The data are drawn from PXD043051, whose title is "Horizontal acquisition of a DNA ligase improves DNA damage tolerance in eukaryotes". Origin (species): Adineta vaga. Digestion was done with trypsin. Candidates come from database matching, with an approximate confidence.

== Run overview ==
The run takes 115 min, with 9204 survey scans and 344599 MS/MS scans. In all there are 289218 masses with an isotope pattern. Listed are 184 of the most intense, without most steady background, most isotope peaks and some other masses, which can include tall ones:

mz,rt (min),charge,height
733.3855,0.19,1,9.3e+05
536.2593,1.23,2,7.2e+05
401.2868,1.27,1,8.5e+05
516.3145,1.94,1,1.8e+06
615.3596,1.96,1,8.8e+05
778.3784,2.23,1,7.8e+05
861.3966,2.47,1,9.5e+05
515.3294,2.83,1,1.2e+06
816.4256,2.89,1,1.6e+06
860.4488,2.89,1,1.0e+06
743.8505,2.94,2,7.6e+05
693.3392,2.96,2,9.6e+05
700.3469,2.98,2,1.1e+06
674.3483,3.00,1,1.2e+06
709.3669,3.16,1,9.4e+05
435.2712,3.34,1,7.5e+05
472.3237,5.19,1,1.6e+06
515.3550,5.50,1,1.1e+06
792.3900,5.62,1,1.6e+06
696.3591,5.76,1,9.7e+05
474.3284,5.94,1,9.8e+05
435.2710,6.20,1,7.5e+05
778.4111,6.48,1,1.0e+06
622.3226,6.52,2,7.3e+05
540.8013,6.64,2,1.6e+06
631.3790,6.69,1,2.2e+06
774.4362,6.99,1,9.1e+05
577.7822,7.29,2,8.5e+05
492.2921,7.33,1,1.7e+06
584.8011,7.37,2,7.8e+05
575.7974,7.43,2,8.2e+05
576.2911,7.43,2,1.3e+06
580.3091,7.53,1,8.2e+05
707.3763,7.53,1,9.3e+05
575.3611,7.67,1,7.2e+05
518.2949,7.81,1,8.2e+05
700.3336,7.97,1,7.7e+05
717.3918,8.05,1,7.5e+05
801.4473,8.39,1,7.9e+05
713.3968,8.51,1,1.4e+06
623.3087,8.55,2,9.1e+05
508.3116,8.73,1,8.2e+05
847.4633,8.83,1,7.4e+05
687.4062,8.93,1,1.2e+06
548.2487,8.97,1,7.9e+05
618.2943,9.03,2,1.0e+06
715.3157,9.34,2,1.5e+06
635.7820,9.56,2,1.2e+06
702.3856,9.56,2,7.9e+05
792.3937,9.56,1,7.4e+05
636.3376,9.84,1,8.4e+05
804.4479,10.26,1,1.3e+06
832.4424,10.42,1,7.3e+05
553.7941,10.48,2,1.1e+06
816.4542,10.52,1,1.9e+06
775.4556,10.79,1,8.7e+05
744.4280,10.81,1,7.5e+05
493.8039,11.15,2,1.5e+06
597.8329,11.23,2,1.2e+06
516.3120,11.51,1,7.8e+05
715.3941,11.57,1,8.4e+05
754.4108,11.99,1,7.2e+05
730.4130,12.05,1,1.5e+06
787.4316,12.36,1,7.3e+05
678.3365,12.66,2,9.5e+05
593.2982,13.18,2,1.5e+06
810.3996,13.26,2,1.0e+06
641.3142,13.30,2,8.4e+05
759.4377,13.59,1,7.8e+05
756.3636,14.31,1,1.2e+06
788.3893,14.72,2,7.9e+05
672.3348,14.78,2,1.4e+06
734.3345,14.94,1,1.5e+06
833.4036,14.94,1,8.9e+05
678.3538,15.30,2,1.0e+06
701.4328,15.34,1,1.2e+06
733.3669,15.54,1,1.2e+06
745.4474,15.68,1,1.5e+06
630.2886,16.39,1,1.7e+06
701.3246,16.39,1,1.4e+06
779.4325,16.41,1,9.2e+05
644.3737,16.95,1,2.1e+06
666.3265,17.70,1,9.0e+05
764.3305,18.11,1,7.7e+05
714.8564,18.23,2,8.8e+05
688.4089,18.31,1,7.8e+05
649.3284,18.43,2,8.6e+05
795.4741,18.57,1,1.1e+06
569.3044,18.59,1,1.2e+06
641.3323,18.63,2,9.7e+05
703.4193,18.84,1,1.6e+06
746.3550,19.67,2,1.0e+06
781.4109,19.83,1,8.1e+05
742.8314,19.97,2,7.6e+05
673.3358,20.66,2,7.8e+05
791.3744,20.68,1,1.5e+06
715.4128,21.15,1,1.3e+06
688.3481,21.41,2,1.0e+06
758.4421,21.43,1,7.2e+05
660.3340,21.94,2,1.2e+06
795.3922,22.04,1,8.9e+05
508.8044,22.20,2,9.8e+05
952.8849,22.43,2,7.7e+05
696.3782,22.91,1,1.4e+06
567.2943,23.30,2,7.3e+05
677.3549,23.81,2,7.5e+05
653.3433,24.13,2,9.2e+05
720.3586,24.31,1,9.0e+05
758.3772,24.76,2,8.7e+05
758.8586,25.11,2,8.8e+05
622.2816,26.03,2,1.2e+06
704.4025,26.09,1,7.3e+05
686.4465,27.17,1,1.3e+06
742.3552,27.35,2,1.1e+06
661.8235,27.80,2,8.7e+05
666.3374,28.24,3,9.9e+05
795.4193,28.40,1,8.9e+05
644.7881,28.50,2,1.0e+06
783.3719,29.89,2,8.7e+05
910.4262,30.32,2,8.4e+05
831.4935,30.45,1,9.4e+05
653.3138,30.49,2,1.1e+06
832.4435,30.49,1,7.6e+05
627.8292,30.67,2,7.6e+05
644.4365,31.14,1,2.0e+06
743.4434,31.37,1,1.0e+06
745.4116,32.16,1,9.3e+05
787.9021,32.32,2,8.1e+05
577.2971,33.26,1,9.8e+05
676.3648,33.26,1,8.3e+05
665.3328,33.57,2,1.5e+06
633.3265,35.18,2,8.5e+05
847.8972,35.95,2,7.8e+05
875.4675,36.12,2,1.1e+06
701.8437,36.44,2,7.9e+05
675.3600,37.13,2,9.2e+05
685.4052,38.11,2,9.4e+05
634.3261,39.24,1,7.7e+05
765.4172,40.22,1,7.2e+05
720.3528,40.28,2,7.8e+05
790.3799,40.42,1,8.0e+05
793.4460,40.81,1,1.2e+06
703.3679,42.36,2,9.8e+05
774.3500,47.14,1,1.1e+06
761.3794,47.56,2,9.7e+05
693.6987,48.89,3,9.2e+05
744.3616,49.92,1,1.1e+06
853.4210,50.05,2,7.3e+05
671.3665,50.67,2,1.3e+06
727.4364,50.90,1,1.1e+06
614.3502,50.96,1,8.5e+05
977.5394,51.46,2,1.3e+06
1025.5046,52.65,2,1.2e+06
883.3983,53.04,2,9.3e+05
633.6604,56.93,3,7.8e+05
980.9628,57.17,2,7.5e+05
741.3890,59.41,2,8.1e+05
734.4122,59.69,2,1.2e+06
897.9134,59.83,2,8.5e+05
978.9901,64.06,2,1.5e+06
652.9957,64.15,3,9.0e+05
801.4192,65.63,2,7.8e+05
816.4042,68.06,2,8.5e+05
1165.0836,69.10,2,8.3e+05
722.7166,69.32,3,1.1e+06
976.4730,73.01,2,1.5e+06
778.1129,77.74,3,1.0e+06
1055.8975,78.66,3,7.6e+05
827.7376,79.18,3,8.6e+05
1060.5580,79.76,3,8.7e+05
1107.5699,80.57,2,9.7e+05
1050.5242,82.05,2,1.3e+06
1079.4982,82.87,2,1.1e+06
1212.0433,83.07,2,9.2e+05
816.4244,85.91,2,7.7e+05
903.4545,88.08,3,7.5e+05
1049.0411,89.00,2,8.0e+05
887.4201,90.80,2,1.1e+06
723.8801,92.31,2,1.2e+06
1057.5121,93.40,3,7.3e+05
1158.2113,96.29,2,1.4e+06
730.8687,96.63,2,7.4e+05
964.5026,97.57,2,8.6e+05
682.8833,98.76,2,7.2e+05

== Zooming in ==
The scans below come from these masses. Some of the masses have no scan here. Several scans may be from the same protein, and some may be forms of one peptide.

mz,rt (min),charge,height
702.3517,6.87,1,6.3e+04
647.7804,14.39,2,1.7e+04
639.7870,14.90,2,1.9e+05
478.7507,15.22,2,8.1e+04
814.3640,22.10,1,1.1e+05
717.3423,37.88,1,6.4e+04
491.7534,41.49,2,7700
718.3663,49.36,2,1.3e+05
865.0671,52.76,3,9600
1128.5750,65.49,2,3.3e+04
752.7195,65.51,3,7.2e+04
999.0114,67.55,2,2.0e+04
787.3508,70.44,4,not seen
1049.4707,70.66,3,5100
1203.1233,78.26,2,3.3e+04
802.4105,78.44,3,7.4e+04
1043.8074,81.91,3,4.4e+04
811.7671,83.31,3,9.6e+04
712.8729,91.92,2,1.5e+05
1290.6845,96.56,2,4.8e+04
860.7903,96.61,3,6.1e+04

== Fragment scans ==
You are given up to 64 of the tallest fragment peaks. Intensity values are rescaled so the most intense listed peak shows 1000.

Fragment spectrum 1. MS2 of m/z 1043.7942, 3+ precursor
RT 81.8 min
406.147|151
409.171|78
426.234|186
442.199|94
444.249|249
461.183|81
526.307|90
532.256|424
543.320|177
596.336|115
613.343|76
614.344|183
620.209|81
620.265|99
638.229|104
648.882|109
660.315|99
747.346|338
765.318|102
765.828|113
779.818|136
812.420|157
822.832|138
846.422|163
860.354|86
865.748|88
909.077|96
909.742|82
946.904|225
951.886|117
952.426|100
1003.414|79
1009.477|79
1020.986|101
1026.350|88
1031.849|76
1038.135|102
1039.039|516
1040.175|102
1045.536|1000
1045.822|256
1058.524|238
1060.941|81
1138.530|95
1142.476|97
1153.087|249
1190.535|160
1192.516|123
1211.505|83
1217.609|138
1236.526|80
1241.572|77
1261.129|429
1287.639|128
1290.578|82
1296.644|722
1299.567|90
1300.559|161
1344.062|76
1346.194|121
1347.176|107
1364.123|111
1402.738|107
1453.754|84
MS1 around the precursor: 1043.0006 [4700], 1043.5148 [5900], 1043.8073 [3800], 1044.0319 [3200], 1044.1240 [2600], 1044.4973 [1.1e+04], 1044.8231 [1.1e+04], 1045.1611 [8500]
Proposed sequence: C[Pyro-carbamidomethyl]YVMTIHDIGC[Carbamidomethyl]SH[Oxidation]SVFTEFVSQPEMR
Conf.: 0.30
Lower-ranked matches: C[Pyro-carbamidomethyl]YVMTIH[Oxidation]DIGC[Carbamidomethyl]SHSVFTEFVSQPEMR (0.05)
Matched peaks, assuming the first: b3 at 406.147, y4 at 532.256, b5-H2O at 620.209, b5 at 638.229, y5 at 660.315, y6 at 747.346, y7 at 846.422, b8 at 1003.414, prec-NH3 3+ at 1038.135, b19 2+ at 1142.476, b22-H2O 2+ at 1290.578, b22 2+ at 1299.567

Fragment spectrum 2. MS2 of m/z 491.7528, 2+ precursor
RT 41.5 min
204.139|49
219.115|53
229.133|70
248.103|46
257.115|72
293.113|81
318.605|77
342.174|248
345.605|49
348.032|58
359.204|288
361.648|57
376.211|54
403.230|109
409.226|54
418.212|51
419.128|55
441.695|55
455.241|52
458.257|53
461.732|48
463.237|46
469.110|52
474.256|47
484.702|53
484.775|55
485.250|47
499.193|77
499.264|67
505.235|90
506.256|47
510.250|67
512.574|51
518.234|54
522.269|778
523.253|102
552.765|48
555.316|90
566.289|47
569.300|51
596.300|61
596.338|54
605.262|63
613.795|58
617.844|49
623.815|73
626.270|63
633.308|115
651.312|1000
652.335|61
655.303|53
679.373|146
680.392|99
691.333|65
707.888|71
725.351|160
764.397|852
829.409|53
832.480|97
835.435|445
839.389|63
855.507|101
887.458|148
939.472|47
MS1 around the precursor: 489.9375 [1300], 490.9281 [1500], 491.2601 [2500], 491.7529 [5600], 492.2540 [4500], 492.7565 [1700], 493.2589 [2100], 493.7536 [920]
Proposed sequence: FAIEYPSR
Conf.: 0.95
Matched peaks: b2 at 219.115, internal EY at 293.113, y3-NH3 at 342.174, y3 at 359.204, y4 at 522.269, y5 at 651.312, y6 at 764.397, y7 at 835.435

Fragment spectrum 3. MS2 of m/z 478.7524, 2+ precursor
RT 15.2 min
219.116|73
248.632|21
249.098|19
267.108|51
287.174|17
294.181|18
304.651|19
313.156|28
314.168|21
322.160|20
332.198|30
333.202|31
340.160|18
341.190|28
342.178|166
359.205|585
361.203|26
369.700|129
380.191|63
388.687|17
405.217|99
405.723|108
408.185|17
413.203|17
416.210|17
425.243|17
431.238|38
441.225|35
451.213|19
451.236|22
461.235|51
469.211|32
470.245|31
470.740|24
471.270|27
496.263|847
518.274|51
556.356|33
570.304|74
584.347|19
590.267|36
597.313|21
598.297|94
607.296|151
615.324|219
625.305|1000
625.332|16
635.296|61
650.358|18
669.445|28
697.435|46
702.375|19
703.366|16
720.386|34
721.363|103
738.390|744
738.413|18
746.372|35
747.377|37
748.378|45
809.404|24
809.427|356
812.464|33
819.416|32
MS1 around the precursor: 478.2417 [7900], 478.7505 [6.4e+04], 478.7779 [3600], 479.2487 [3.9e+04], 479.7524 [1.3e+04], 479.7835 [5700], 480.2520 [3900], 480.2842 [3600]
Proposed sequence: FAIEHPSR
Conf.: 0.99
Matched peaks: b2 at 219.116, y4 2+ at 248.632, internal EH-H2O at 249.098, internal EH at 267.108, y5 2+ at 313.156, b3 at 332.198, y3-H2O at 341.190, y3-NH3 at 342.178, y3 at 359.205, y6 2+ at 369.700, internal IEH at 380.191, y7 2+ at 405.217, b4 at 461.235, prec-NH3 2+ at 470.245, y4 at 496.263, a5 at 570.304, b5 at 598.297, y5-H2O at 607.296, y5 at 625.305, y6-H2O at 720.386, y6-NH3 at 721.363, y6 at 738.390, y7 at 809.427

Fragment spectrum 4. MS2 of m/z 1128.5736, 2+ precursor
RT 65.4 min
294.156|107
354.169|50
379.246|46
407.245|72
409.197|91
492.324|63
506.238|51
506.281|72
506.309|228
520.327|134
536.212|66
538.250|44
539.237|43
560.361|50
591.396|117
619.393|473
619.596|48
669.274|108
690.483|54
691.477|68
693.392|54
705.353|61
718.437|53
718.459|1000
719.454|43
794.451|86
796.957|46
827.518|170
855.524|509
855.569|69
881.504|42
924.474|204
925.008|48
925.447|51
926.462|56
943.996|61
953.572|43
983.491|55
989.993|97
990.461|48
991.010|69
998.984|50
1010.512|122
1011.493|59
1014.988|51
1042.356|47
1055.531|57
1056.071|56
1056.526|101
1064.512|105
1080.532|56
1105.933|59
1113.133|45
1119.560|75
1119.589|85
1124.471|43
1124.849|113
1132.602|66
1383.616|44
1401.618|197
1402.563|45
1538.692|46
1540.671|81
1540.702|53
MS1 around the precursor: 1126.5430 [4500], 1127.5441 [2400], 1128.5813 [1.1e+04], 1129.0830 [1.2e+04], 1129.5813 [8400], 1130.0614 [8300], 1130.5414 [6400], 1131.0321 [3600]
Proposed sequence: VHGLVLVHPTGTTAGFMEMMK
Conf.: 0.99
Matched peaks: b3 at 294.156, a4 at 379.246, b4 at 407.245, y3 at 409.197, b5 at 506.309, a6 at 591.396, b6 at 619.393, y5 at 669.274, b7 at 718.459, b16 2+ at 794.451, b8 at 855.524, b18 2+ at 924.474, y17 2+ at 925.447, b19 2+ at 989.993, y19 2+ at 1010.512, b20 2+ at 1055.531, prec-H2O 2+ at 1119.560, y13-H2O at 1383.616, y13 at 1401.618, y14 at 1538.692

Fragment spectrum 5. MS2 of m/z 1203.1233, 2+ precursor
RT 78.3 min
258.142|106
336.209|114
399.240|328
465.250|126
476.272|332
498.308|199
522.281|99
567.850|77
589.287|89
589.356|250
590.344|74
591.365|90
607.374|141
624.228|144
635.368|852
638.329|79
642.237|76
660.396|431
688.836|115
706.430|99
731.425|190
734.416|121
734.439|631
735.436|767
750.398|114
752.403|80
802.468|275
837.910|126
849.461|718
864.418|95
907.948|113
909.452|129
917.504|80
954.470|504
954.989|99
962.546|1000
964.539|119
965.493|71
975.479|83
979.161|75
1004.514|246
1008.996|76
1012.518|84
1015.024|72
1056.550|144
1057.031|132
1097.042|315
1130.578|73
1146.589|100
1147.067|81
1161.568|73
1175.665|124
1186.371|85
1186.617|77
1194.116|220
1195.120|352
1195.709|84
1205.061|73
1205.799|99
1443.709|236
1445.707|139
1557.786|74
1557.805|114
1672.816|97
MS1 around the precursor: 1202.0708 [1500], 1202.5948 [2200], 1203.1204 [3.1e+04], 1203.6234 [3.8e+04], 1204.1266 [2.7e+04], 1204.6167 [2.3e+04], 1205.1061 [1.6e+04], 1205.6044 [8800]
Proposed sequence: IVWVHVDLPGQEDDAAALSIEK
Conf.: 0.99
Matched peaks: y2-H2O at 258.142, b3 at 399.240, internal HVDL at 465.250, y4 at 476.272, b4 at 498.308, internal VWVH at 522.281, y5 at 589.356, a5 at 607.374, b5 at 635.368, internal PGQEDD at 642.237, y6 at 660.396, y7 at 731.425, b6 at 734.439, y8 at 802.468, b15 2+ at 837.910, b7 at 849.461, b16-H2O 2+ at 864.418, y9 at 917.504, y18 2+ at 954.470, b8 at 962.546, b18 2+ at 965.493, b19 2+ at 1008.996, b20-H2O 2+ at 1056.550, b20-NH3 2+ at 1057.031, y20 2+ at 1097.042, y21 2+ at 1146.589, y11 at 1161.568, prec-H2O 2+ at 1194.116, y14 at 1443.709

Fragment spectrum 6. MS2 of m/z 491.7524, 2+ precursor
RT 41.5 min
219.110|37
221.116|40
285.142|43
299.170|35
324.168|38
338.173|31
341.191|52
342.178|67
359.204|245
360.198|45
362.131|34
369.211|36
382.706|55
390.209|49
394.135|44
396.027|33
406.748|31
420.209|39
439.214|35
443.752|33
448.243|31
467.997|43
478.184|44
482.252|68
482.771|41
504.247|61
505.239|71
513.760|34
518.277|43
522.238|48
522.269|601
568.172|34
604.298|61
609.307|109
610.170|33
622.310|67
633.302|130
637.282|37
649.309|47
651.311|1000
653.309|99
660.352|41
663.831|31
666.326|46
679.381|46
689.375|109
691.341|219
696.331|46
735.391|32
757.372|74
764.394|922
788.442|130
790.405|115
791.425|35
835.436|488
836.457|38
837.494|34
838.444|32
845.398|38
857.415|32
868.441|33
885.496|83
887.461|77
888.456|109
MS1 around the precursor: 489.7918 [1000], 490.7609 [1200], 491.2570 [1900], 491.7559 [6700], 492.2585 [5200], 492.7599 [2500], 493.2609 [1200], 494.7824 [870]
The same precursor as scan 2 and at about the same time. The peaks in common include scan 2's b2, y3, y4, y5, y6 and y7.
Proposed sequence: FAIEYPSR
Conf.: 0.95
Matched peaks: b2 at 219.110, y3-H2O at 341.191, y3-NH3 at 342.178, y3 at 359.204, y4-NH3 at 505.239, y4 at 522.269, y5-H2O at 633.302, y5 at 651.311, y6 at 764.394, y7 at 835.436

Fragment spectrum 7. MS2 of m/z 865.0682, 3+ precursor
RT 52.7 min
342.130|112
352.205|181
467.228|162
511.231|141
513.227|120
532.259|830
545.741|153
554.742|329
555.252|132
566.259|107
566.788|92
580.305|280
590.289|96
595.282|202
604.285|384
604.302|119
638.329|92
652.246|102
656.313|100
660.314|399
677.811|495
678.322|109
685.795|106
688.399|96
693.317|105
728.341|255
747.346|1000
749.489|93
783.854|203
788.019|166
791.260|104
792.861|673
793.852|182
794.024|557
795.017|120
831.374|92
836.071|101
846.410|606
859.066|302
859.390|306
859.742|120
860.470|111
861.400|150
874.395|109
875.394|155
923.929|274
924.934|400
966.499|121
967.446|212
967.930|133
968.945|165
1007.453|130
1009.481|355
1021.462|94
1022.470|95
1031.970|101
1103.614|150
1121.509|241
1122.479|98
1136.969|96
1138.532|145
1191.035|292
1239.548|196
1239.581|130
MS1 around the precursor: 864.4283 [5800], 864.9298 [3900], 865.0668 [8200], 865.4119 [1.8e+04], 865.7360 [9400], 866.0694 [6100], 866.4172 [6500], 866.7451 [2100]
Proposed sequence: TIHDIGC[Carbamidomethyl]SHSVFTEFVSQPEM[Oxidation]R
Conf.: 0.50
Lower-ranked matches: TIHDLGC[Carbamidomethyl]SHSVFTEFVSQPEM[Oxidation]R (0.20); TIHDIGC[Carbamidomethyl]SHSVFTEFVSQP[Oxidation]EMR (0.15)
Matched peaks, assuming the first: b3 at 352.205, b4 at 467.228, b9 2+ at 511.231, b10-H2O 2+ at 545.741, b10 2+ at 554.742, b5 at 580.305, b11-H2O 2+ at 595.282, b11 2+ at 604.285, b12 2+ at 677.811, b13 2+ at 728.341, b14-H2O 2+ at 783.854, b14 2+ at 792.861, y14-H2O 2+ at 846.410, prec-H2O 3+ at 859.066, prec-NH3 3+ at 859.390, y17 2+ at 1007.453, y8 at 1009.481, b9 at 1021.462, b9 isotope at 1022.470, y19 2+ at 1121.509, y9 at 1138.532, y10 at 1239.581

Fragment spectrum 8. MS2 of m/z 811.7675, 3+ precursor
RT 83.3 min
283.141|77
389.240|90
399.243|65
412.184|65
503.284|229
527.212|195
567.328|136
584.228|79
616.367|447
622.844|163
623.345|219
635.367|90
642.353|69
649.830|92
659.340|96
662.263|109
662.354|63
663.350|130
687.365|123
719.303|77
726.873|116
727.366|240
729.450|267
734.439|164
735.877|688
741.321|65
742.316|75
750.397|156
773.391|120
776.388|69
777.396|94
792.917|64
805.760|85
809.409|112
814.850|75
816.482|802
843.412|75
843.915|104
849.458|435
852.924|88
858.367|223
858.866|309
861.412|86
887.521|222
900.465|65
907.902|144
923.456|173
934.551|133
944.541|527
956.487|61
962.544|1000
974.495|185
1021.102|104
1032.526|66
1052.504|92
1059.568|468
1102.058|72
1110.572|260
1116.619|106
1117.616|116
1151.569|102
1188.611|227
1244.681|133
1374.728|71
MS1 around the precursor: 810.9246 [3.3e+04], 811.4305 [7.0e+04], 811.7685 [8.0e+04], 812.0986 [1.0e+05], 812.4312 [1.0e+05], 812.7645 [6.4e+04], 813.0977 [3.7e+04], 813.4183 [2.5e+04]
Proposed sequence: no peptide assigned

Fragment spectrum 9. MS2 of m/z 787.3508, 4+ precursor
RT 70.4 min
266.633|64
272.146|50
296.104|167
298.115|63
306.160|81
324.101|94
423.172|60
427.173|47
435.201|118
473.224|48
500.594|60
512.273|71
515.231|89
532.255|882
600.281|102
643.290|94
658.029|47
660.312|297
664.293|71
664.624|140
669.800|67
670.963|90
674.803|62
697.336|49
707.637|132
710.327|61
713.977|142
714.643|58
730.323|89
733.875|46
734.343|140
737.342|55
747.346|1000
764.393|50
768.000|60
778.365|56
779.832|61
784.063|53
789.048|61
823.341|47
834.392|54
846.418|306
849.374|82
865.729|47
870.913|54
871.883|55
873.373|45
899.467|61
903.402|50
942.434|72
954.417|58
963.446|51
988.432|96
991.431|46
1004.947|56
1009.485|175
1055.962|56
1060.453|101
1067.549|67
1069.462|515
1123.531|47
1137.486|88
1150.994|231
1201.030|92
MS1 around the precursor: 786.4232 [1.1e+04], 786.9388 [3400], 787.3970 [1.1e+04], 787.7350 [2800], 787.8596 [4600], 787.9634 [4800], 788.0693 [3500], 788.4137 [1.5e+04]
Proposed sequence: C[Carbamidomethyl]YVM[Oxidation]TIHDIGC[Carbamidomethyl]SHSVFTEFVSQPEMR
Conf.: 0.45
Lower-ranked matches: C[Carbamidomethyl]YVM[Oxidation]TIHDLGC[Carbamidomethyl]SHSVFTEFVSQPEMR (0.45)
Matched peaks, assuming the first: y4 2+ at 266.633, a2 at 296.104, y2 at 306.160, b2 at 324.101, b3 at 423.172, y3 at 435.201, y4-NH3 at 515.231, y4 at 532.255, y5-NH3 at 643.290, y5 at 660.312, y6-NH3 at 730.323, y6 at 747.346, y7 at 846.418, b25 3+ at 991.431, b19 2+ at 1150.994

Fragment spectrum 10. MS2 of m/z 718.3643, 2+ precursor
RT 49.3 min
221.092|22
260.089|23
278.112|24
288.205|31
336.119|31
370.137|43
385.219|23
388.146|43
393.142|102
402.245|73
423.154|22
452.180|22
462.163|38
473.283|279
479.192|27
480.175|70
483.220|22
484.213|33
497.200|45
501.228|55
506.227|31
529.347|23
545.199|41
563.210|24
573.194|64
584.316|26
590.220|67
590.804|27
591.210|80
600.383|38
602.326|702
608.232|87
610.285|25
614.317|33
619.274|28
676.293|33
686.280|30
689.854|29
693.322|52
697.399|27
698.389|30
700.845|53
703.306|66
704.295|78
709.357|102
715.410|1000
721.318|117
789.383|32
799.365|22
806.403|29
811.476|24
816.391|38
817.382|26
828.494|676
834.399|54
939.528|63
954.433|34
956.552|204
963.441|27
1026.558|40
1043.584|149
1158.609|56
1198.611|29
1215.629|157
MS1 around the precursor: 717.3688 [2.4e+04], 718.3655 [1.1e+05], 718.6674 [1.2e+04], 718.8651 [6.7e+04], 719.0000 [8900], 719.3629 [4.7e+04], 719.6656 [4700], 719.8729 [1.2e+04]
Proposed sequence: GYGDSQLLEANIR
Conf.: 0.99
Matched peaks: b2 at 221.092, internal GDS at 260.089, b3 at 278.112, y2 at 288.205, internal YGD at 336.119, y3-NH3 at 385.219, internal GDSQ at 388.146, b4 at 393.142, y3 at 402.245, internal YGDS at 423.154, a5 at 452.180, b5-H2O at 462.163, y4 at 473.283, b5 at 480.175, y5-H2O at 584.316, b6-H2O at 590.220, b6-NH3 at 591.210, y5 at 602.326, b6 at 608.232, y12 2+ at 689.854, a7 at 693.322, y6-H2O at 697.399, y6-NH3 at 698.389, b7-H2O at 703.306, b7-NH3 at 704.295, prec-H2O 2+ at 709.357, y6 at 715.410, b7 at 721.318, a8 at 806.403, b8-H2O at 816.391, y7 at 828.494, b8 at 834.399, y8-NH3 at 939.528, y8 at 956.552, b9 at 963.441, y9-NH3 at 1026.558, y9 at 1043.584, y10 at 1158.609, y11-NH3 at 1198.611, y11 at 1215.629

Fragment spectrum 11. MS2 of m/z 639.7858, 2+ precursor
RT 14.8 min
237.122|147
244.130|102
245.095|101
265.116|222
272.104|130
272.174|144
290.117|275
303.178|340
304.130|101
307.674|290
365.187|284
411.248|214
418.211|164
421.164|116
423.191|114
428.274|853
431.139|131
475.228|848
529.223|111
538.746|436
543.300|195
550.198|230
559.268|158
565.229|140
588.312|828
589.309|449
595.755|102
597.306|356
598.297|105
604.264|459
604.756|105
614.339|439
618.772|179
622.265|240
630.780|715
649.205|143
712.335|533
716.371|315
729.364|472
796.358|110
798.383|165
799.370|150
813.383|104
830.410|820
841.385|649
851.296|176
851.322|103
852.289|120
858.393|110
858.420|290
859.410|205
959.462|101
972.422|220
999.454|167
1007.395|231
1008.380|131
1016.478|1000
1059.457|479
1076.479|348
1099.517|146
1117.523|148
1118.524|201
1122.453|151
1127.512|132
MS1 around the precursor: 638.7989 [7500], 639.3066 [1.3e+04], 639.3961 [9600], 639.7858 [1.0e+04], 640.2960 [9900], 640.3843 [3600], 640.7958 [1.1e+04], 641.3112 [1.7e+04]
Proposed sequence: AMSMEDADRPR
Conf.: 0.99
Matched peaks: b3-H2O at 272.104, y2 at 272.174, b3 at 290.117, y5 2+ at 307.674, y6 2+ at 365.187, y3-NH3 at 411.248, b4 at 421.164, y3 at 428.274, internal EDAD at 431.139, y9 2+ at 538.746, y4 at 543.300, b5 at 550.198, y10-NH3 2+ at 595.755, y5-NH3 at 597.306, y10 2+ at 604.264, y5 at 614.339, prec-H2O 2+ at 630.780, y6-NH3 at 712.335, y6 at 729.364, y7-NH3 at 841.385, b8 at 851.296, y8-NH3 at 972.422, b9 at 1007.395, y9-NH3 at 1059.457, y9 at 1076.479

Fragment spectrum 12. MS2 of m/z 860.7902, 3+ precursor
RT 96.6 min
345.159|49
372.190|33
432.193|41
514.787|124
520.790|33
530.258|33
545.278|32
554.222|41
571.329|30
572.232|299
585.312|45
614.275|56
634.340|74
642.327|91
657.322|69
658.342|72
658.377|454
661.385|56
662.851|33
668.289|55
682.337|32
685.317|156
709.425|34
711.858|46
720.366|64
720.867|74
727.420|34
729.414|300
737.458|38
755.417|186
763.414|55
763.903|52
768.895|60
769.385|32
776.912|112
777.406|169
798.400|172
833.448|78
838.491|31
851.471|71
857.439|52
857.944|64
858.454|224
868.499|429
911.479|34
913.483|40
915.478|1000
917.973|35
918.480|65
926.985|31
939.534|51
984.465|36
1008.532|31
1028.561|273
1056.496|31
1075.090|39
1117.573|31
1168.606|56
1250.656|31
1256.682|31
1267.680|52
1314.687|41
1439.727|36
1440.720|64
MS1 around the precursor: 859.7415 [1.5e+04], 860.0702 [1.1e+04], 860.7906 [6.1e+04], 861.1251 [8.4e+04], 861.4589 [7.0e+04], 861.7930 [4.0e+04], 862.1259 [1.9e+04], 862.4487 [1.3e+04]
Proposed sequence: MVNSPILIADNVGDILGEAP[Oxidation]DVLAK
Conf.: 0.65
Matched peaks: b3 at 345.159, b4 at 432.193, y10 2+ at 514.787, y11 2+ at 571.329, b6 at 642.327, y6 at 658.377, a7 at 727.420, y7 at 729.414, b7 at 755.417, y15 2+ at 763.903, b8-NH3 at 851.471, y8 at 858.454, b8 at 868.499, y18 2+ at 913.483, y9 at 915.478, b9 at 939.534, y10 at 1028.561, y21 2+ at 1075.090, b11 at 1168.606, b12-NH3 at 1250.656, y12 at 1256.682, b12 at 1267.680, b14 at 1439.727

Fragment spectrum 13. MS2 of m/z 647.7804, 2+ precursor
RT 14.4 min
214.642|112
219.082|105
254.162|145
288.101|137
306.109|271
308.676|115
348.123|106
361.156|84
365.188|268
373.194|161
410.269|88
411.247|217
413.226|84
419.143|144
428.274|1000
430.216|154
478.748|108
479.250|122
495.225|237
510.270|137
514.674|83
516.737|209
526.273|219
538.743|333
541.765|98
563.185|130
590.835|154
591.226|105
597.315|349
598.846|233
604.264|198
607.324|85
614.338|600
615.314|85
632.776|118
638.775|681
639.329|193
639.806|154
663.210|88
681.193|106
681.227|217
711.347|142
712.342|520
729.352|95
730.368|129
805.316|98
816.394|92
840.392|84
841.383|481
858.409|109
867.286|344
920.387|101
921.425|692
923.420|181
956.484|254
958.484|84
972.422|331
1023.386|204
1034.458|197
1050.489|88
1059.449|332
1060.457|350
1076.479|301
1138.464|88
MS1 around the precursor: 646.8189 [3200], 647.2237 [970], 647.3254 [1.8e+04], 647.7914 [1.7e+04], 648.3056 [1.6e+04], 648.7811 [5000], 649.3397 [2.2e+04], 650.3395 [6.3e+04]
Against scan 11, the neutral mass is about 15.99 Da heavier. Recurring here: that scan's y3, y5, y6, y6 2+, y9 and y9 2+. Shifted by that mass: that scan's b3 to 306.109, b8 to 867.286, b9 to 1023.386.
Proposed sequence: AM[Oxidation]SMEDADRPR
Conf.: 0.99
Matched peaks: b2 at 219.082, y2-H2O at 254.162, b3-H2O at 288.101, b3 at 306.109, internal SME at 348.123, y6 2+ at 365.188, y3-NH3 at 411.247, b4-H2O at 419.143, y3 at 428.274, y8 2+ at 495.225, y4-NH3 at 526.273, y9 2+ at 538.743, y5-NH3 at 597.315, y5 at 614.338, prec-H2O 2+ at 638.775, b6-H2O at 663.210, b6 at 681.227, y6-H2O at 711.347, y6-NH3 at 712.342, y6 at 729.352, y7-H2O at 840.392, y7-NH3 at 841.383, y7 at 858.409, b8 at 867.286, y8-NH3 at 972.422, b9 at 1023.386, y9-NH3 at 1059.449, y9-NH3 isotope at 1060.457, y9 at 1076.479

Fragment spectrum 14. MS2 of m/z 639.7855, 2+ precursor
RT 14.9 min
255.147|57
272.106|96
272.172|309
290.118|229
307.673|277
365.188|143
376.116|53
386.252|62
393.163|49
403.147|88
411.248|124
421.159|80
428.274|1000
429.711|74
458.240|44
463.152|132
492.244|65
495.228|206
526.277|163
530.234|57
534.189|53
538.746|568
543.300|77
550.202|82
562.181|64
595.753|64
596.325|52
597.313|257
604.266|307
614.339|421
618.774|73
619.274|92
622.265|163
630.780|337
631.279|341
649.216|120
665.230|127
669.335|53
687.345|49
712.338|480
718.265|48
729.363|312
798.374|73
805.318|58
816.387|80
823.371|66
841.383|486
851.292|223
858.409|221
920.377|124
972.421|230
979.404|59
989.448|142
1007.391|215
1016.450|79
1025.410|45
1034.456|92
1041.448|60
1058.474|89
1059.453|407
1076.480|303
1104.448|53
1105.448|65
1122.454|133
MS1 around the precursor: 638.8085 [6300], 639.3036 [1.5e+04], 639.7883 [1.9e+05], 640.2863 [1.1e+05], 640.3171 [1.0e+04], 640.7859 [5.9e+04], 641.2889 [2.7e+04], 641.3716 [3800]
Same precursor as scan 11 and at about the same time. Recurring here: scan 11's y4, y5, y5 2+, y6, y6 2+, y9, y9 2+ and y10 2+.
Proposed sequence: AMSMEDADRPR
Conf.: 0.99
Matched peaks: y2-NH3 at 255.147, b3-H2O at 272.106, y2 at 272.172, b3 at 290.118, y5 2+ at 307.673, y6 2+ at 365.188, internal MED at 376.116, a4 at 393.163, b4-H2O at 403.147, y3-NH3 at 411.248, b4 at 421.159, y3 at 428.274, y7 2+ at 429.711, internal SMED at 463.152, y8 2+ at 495.228, y4-NH3 at 526.277, y9-NH3 2+ at 530.234, y9 2+ at 538.746, y4 at 543.300, b5 at 550.202, y10-NH3 2+ at 595.753, y5-H2O at 596.325, y5-NH3 at 597.313, y10 2+ at 604.266, y5 at 614.339, prec-H2O 2+ at 630.780, prec-H2O 2+ isotope at 631.279, b6 at 665.230, y6-NH3 at 712.338, y6 at 729.363, y7-NH3 at 841.383, b8 at 851.292, y7 at 858.409, y8-NH3 at 972.421, a9 at 979.404, y8 at 989.448, b9 at 1007.391, y9-H2O at 1058.474, y9-NH3 at 1059.453, y9 at 1076.480, b10 at 1104.448, b10 isotope at 1105.448

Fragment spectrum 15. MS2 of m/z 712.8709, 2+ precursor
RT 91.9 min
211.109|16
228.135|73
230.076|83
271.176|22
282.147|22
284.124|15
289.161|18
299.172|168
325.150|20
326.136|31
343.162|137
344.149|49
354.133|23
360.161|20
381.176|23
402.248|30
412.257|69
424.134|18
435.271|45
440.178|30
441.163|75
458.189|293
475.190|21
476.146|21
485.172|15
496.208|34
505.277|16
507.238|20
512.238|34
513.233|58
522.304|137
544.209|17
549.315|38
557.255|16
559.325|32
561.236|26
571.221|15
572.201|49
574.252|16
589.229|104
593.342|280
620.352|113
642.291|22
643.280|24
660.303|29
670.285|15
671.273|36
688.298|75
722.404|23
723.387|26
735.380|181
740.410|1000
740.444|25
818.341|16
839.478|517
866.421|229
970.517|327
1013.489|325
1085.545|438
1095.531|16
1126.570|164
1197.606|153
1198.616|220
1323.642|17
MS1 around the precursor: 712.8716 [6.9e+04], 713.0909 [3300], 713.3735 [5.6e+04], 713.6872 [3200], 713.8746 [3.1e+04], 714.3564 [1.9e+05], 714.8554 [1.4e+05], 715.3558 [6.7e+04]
Proposed sequence: NLALFMDAFLNR
Conf.: 0.99
Matched peaks: b2-NH3 at 211.109, b2 at 228.135, a3 at 271.176, b3-NH3 at 282.147, y2 at 289.161, b3 at 299.172, y3 at 402.248, b4 at 412.257, y4 at 549.315, b5 at 559.325, y5 at 620.352, y6 at 735.380, y7 at 866.421, y8 at 1013.489, y9 at 1126.570, y10 at 1197.606, y10 isotope at 1198.616

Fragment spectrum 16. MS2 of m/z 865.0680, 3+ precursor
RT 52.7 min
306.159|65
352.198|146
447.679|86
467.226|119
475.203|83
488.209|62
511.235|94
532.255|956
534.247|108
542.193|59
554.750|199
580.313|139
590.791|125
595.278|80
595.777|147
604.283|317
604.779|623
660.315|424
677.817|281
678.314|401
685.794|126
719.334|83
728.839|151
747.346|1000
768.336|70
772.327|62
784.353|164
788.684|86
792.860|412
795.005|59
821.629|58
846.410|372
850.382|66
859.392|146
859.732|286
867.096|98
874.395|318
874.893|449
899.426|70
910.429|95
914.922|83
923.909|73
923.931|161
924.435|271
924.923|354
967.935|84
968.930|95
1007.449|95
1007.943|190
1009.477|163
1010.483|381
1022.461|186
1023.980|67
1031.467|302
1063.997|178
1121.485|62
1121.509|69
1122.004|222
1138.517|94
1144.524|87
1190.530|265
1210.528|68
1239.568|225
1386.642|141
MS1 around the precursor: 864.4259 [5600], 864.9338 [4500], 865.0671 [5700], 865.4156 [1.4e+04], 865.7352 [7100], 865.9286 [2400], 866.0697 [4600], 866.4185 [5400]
Proposed sequence: TIHDIGC[Carbamidomethyl]SHSVFTEFVSQP[Oxidation]EMR
Conf.: 0.50
Lower-ranked matches: TIHDIGC[Carbamidomethyl]SHSVFTEFVSQPEM[Oxidation]R (0.25); TIHDLGC[Carbamidomethyl]SHSVFTEFVSQPEM[Oxidation]R (0.10)
Matched peaks, assuming the first: y2 at 306.159, b3 at 352.198, b4 at 467.226, b9 2+ at 511.235, b10 2+ at 554.750, b5 at 580.313, b11-H2O 2+ at 595.278, b11 2+ at 604.283, b12 2+ at 677.817, b12 2+ isotope at 678.314, b13-H2O 2+ at 719.334, b14 2+ at 792.860, y14-H2O 2+ at 846.410, prec-NH3 3+ at 859.392, prec-NH3 3+ isotope at 859.732, y17 2+ at 1007.449, y17 2+ isotope at 1007.943, y8 at 1009.477, y18 2+ at 1063.997, y9-NH3 at 1121.485, y19 2+ at 1121.509, y9 at 1138.517, b20 2+ at 1144.524, y10 at 1239.568, y11 at 1386.642

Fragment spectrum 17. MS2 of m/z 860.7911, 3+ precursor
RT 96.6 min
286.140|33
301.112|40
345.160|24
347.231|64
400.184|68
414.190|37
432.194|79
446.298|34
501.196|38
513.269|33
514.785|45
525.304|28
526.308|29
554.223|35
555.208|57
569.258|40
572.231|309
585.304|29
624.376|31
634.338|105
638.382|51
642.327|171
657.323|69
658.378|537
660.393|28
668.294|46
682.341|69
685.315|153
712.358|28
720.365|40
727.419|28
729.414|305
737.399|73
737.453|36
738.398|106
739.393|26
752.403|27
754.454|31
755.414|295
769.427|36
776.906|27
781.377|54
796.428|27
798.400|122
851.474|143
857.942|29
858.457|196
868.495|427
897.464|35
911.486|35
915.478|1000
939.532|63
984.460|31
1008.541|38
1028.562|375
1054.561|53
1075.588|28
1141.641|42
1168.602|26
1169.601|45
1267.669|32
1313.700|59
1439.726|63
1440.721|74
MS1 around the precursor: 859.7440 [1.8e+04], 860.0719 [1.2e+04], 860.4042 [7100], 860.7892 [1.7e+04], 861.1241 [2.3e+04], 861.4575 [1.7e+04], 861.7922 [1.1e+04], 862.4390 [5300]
Proposed sequence: not identified

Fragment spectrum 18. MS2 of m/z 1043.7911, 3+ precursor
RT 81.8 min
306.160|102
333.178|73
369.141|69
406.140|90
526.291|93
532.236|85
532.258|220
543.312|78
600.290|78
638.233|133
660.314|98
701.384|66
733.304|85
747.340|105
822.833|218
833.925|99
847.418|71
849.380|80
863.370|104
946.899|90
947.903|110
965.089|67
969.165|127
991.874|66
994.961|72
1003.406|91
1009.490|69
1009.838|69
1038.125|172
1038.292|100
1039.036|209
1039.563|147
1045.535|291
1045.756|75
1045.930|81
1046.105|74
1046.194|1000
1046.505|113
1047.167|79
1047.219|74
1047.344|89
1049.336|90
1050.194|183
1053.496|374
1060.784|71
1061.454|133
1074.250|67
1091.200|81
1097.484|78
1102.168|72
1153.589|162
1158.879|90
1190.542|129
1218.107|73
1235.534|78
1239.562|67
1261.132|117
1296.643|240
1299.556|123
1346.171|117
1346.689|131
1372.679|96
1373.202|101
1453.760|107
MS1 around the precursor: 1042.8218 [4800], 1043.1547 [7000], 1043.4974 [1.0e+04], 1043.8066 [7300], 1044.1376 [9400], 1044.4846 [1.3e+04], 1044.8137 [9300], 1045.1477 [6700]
Proposed sequence: C[Pyro-carbamidomethyl]YVMTIHDIGC[Carbamidomethyl]SH[Oxidation]SVFTEFVSQPEMR
Conf.: 0.30
Matched peaks: y2 at 306.160, b3 at 406.140, y4 at 532.258, b5 at 638.233, y5 at 660.314, b6-H2O at 733.304, y6 at 747.340, b8 at 1003.406, prec-NH3 3+ at 1038.125, b21 2+ at 1235.534, b22 2+ at 1299.556

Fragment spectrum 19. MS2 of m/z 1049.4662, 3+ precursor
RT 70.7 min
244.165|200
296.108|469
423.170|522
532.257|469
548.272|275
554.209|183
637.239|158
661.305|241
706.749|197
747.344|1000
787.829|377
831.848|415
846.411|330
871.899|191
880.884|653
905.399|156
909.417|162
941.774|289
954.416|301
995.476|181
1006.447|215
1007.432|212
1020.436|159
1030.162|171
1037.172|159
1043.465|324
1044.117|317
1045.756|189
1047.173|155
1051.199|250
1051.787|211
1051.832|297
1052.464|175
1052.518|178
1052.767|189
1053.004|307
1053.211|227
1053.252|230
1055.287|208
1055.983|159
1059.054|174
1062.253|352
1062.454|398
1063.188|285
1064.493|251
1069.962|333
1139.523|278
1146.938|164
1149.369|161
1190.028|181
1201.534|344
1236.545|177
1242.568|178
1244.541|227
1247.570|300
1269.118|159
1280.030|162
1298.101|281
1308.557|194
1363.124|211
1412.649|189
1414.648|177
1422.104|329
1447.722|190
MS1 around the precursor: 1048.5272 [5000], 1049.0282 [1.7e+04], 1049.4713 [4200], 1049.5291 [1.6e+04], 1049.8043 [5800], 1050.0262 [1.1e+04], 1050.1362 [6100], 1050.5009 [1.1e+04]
Proposed sequence: C[Carbamidomethyl]YVMTIHDIGC[Carbamidomethyl]SHSVFTEFVSQPEM[Oxidation]R
Conf.: 0.35
Lower-ranked matches: C[Carbamidomethyl]YVMTIHDLGC[Carbamidomethyl]SHSVFTEFVSQPEM[Oxidation]R (0.35); C[Carbamidomethyl]YVMTIHDIGC[Carbamidomethyl]SH[Oxidation]SVFTEFVSQPEMR (0.15)
Matched peaks, assuming the first: a2 at 296.108, b3 at 423.170, b4 at 554.209, b13 2+ at 787.829, b15 2+ at 880.884, b7 at 905.399, y24 3+ at 941.774, b16 2+ at 954.416, b8 at 1020.436, prec-H2O 3+ at 1043.465, y20 2+ at 1190.028

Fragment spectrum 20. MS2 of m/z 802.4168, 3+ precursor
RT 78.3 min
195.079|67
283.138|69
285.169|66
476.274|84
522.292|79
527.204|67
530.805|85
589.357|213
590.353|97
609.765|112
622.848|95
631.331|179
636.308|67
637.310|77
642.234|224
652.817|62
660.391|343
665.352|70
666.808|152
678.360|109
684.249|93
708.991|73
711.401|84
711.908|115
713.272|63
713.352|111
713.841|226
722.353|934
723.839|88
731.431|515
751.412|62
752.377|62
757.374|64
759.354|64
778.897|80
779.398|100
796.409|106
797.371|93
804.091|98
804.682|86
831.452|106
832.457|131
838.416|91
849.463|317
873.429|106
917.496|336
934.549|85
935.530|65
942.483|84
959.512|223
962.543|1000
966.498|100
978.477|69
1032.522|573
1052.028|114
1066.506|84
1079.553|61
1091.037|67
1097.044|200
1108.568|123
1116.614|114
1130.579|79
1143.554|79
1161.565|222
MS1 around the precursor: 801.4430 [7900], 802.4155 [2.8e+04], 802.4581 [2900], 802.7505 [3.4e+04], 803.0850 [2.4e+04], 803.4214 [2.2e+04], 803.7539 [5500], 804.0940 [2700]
Same neutral mass as scan 5, at another charge and at about the same time. Recurring here: that scan's b8, y4, y5, y6, y7, y9, y11 and y20 2+.
Proposed sequence: IVWVHVDLPGQEDDAAALSIEK
Conf.: 0.99
Matched peaks: internal PGQ at 283.138, y4 at 476.274, y5 at 589.357, b11 2+ at 622.848, y12-H2O 2+ at 636.308, internal PGQEDD at 642.234, y6 at 660.391, b12-H2O 2+ at 678.360, y14-H2O 2+ at 713.352, y14-NH3 2+ at 713.841, y14 2+ at 722.353, y7 at 731.431, y15 2+ at 778.897, y15 2+ isotope at 779.398, prec-H2O 3+ at 796.409, b7-H2O at 831.452, b7 at 849.463, b16 2+ at 873.429, y9 at 917.496, a8 at 934.549, b8 at 962.543, y10 at 1032.522, y20 2+ at 1097.044, b10 at 1116.614, y11-H2O at 1143.554, y11 at 1161.565

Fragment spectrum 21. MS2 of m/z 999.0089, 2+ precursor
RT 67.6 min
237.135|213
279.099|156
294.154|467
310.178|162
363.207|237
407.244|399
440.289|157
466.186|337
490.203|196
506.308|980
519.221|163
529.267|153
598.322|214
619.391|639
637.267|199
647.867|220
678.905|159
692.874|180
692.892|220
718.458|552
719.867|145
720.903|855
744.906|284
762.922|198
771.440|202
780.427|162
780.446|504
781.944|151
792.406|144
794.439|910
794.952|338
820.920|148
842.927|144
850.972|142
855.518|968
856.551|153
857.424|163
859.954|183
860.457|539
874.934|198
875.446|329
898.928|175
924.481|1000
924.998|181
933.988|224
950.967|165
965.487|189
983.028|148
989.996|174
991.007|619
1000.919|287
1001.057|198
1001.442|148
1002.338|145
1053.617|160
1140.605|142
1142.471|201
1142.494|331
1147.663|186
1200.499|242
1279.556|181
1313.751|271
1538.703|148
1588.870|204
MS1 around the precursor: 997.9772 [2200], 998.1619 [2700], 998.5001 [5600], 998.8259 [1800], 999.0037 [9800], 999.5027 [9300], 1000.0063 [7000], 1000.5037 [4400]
Relative to scan 4, the neutral mass is about 259.13 Da lighter. The peaks in common include that scan's b3, b4, b5, b6, b7, b8, b16 2+ and b18 2+. Shifted by that mass: scan 4's y13 to 1142.494 (y11 here), y14 to 1279.556 (y12 here).
Proposed sequence: VHGLVLVHPTGTTAGFMEM
Conf.: 0.99
Matched peaks: b2 at 237.135, y2 at 279.099, b3 at 294.154, b4 at 407.244, b5 at 506.308, b6 at 619.391, b13-H2O 2+ at 647.867, b7 at 718.458, b15 2+ at 720.903, b16 2+ at 794.439, b8 at 855.518, b17 2+ at 859.954, b18 2+ at 924.481, prec-H2O 2+ at 989.996, b10 at 1053.617, y11 at 1142.494, y12 at 1279.556

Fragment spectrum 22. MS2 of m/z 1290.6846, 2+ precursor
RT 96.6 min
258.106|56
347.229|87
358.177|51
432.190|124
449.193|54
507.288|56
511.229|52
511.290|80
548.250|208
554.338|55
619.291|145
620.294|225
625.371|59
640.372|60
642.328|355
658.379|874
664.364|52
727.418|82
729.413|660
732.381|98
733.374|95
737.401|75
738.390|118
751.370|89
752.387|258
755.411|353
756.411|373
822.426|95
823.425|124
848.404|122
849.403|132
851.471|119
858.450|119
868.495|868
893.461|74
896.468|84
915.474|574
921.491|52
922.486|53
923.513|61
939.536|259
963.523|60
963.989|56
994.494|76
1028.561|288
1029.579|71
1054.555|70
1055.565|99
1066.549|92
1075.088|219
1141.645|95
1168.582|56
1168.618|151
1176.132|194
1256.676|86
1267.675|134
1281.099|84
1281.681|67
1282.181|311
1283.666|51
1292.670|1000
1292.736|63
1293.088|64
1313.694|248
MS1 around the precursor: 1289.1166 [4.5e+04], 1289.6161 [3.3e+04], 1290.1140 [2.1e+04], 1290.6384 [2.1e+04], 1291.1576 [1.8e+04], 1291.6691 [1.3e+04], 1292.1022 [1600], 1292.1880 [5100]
Proposed sequence: unassigned

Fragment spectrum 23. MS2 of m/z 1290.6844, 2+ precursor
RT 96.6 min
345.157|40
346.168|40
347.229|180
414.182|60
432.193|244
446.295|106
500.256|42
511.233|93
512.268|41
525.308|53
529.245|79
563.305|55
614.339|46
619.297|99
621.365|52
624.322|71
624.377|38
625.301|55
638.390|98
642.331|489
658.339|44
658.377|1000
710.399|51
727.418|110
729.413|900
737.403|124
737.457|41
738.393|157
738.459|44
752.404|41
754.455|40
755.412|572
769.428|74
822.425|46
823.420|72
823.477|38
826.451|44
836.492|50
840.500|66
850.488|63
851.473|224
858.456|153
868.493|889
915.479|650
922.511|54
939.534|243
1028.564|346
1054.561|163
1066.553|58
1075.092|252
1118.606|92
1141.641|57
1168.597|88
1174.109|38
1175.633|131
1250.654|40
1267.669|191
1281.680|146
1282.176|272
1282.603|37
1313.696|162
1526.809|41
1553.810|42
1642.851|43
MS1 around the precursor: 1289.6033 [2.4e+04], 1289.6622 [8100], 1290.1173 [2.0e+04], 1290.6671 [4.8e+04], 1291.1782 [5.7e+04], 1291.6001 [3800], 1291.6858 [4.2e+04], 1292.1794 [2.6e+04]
Proposed sequence: not identified

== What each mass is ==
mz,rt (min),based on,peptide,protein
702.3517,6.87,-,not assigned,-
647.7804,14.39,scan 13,AM[Oxidation]SMEDADRPR,a variant or close relative of Uncharacterized protein (A0A813MEB9)
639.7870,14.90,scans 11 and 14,AMSMEDADRPR,a variant or close relative of Uncharacterized protein (A0A813MEB9)
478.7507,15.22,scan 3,FAIEHPSR,a variant or close relative of Uncharacterized protein (A0A813MEB9)
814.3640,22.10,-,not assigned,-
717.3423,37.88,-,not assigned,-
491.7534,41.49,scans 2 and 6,FAIEYPSR,a variant or close relative of Uncharacterized protein (A0A813MEB9)
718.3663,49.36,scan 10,GYGDSQLLEANIR,a variant or close relative of Uncharacterized protein (A0A813MEB9)
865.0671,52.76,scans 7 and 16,TIHDIGC[Carbamidomethyl]SHSVFTEFVSQP[Oxidation]EMR (site uncertain),a variant or close relative of Uncharacterized protein (A0A813MEB9)
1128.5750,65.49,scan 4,VHGLVLVHPTGTTAGFMEMMK,a variant or close relative of Uncharacterized protein (A0A813MEB9)
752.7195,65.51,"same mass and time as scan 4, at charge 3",VHGLVLVHPTGTTAGFMEMMK,a variant or close relative of Uncharacterized protein (A0A813MEB9)
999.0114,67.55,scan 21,VHGLVLVHPTGTTAGFMEM,a variant or close relative of Uncharacterized protein (A0A813MEB9)
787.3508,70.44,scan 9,C[Carbamidomethyl]YVM[Oxidation]TIHDIGC[Carbamidomethyl]SHSVFTEFVSQPEMR (I or L uncertain),a variant or close relative of Uncharacterized protein (A0A813MEB9)
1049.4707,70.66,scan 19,C[Carbamidomethyl]YVMTIHDIGC[Carbamidomethyl]SHSVFTEFVSQPEM[Oxidation]R (site uncertain),a variant or close relative of Uncharacterized protein (A0A813MEB9)
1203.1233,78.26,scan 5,IVWVHVDLPGQEDDAAALSIEK,a variant or close relative of Uncharacterized protein (A0A813MEB9)
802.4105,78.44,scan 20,IVWVHVDLPGQEDDAAALSIEK,a variant or close relative of Uncharacterized protein (A0A813MEB9)
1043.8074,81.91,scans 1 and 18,C[Pyro-carbamidomethyl]YVMTIHDIGC[Carbamidomethyl]SH[Oxidation]SVFTEFVSQPEMR (only a guess),"a variant or close relative of Uncharacterized protein (A0A813MEB9), if the peptide is right"
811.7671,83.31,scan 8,not assigned,-
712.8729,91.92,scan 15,NLALFMDAFLNR,a variant or close relative of Uncharacterized protein (A0A813MEB9)
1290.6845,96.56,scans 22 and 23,not assigned,-
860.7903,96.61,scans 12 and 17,MVNSPILIADNVGDILGEAP[Oxidation]DVLAK (uncertain),"a variant or close relative of Uncharacterized protein (A0A813MEB9), if the peptide is right"

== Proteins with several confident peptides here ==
- Scans 2, 3, 4, 5, 6, 7, 9, 10, 11, 13, 14, 15, 16, 19, 20 and 21: 10 peptides of Uncharacterized protein (EDS130_LOCUS188, A0A813MEB9, Adineta ricciae) or of its close relatives. Scans 1, 12 and 18 may belong here too.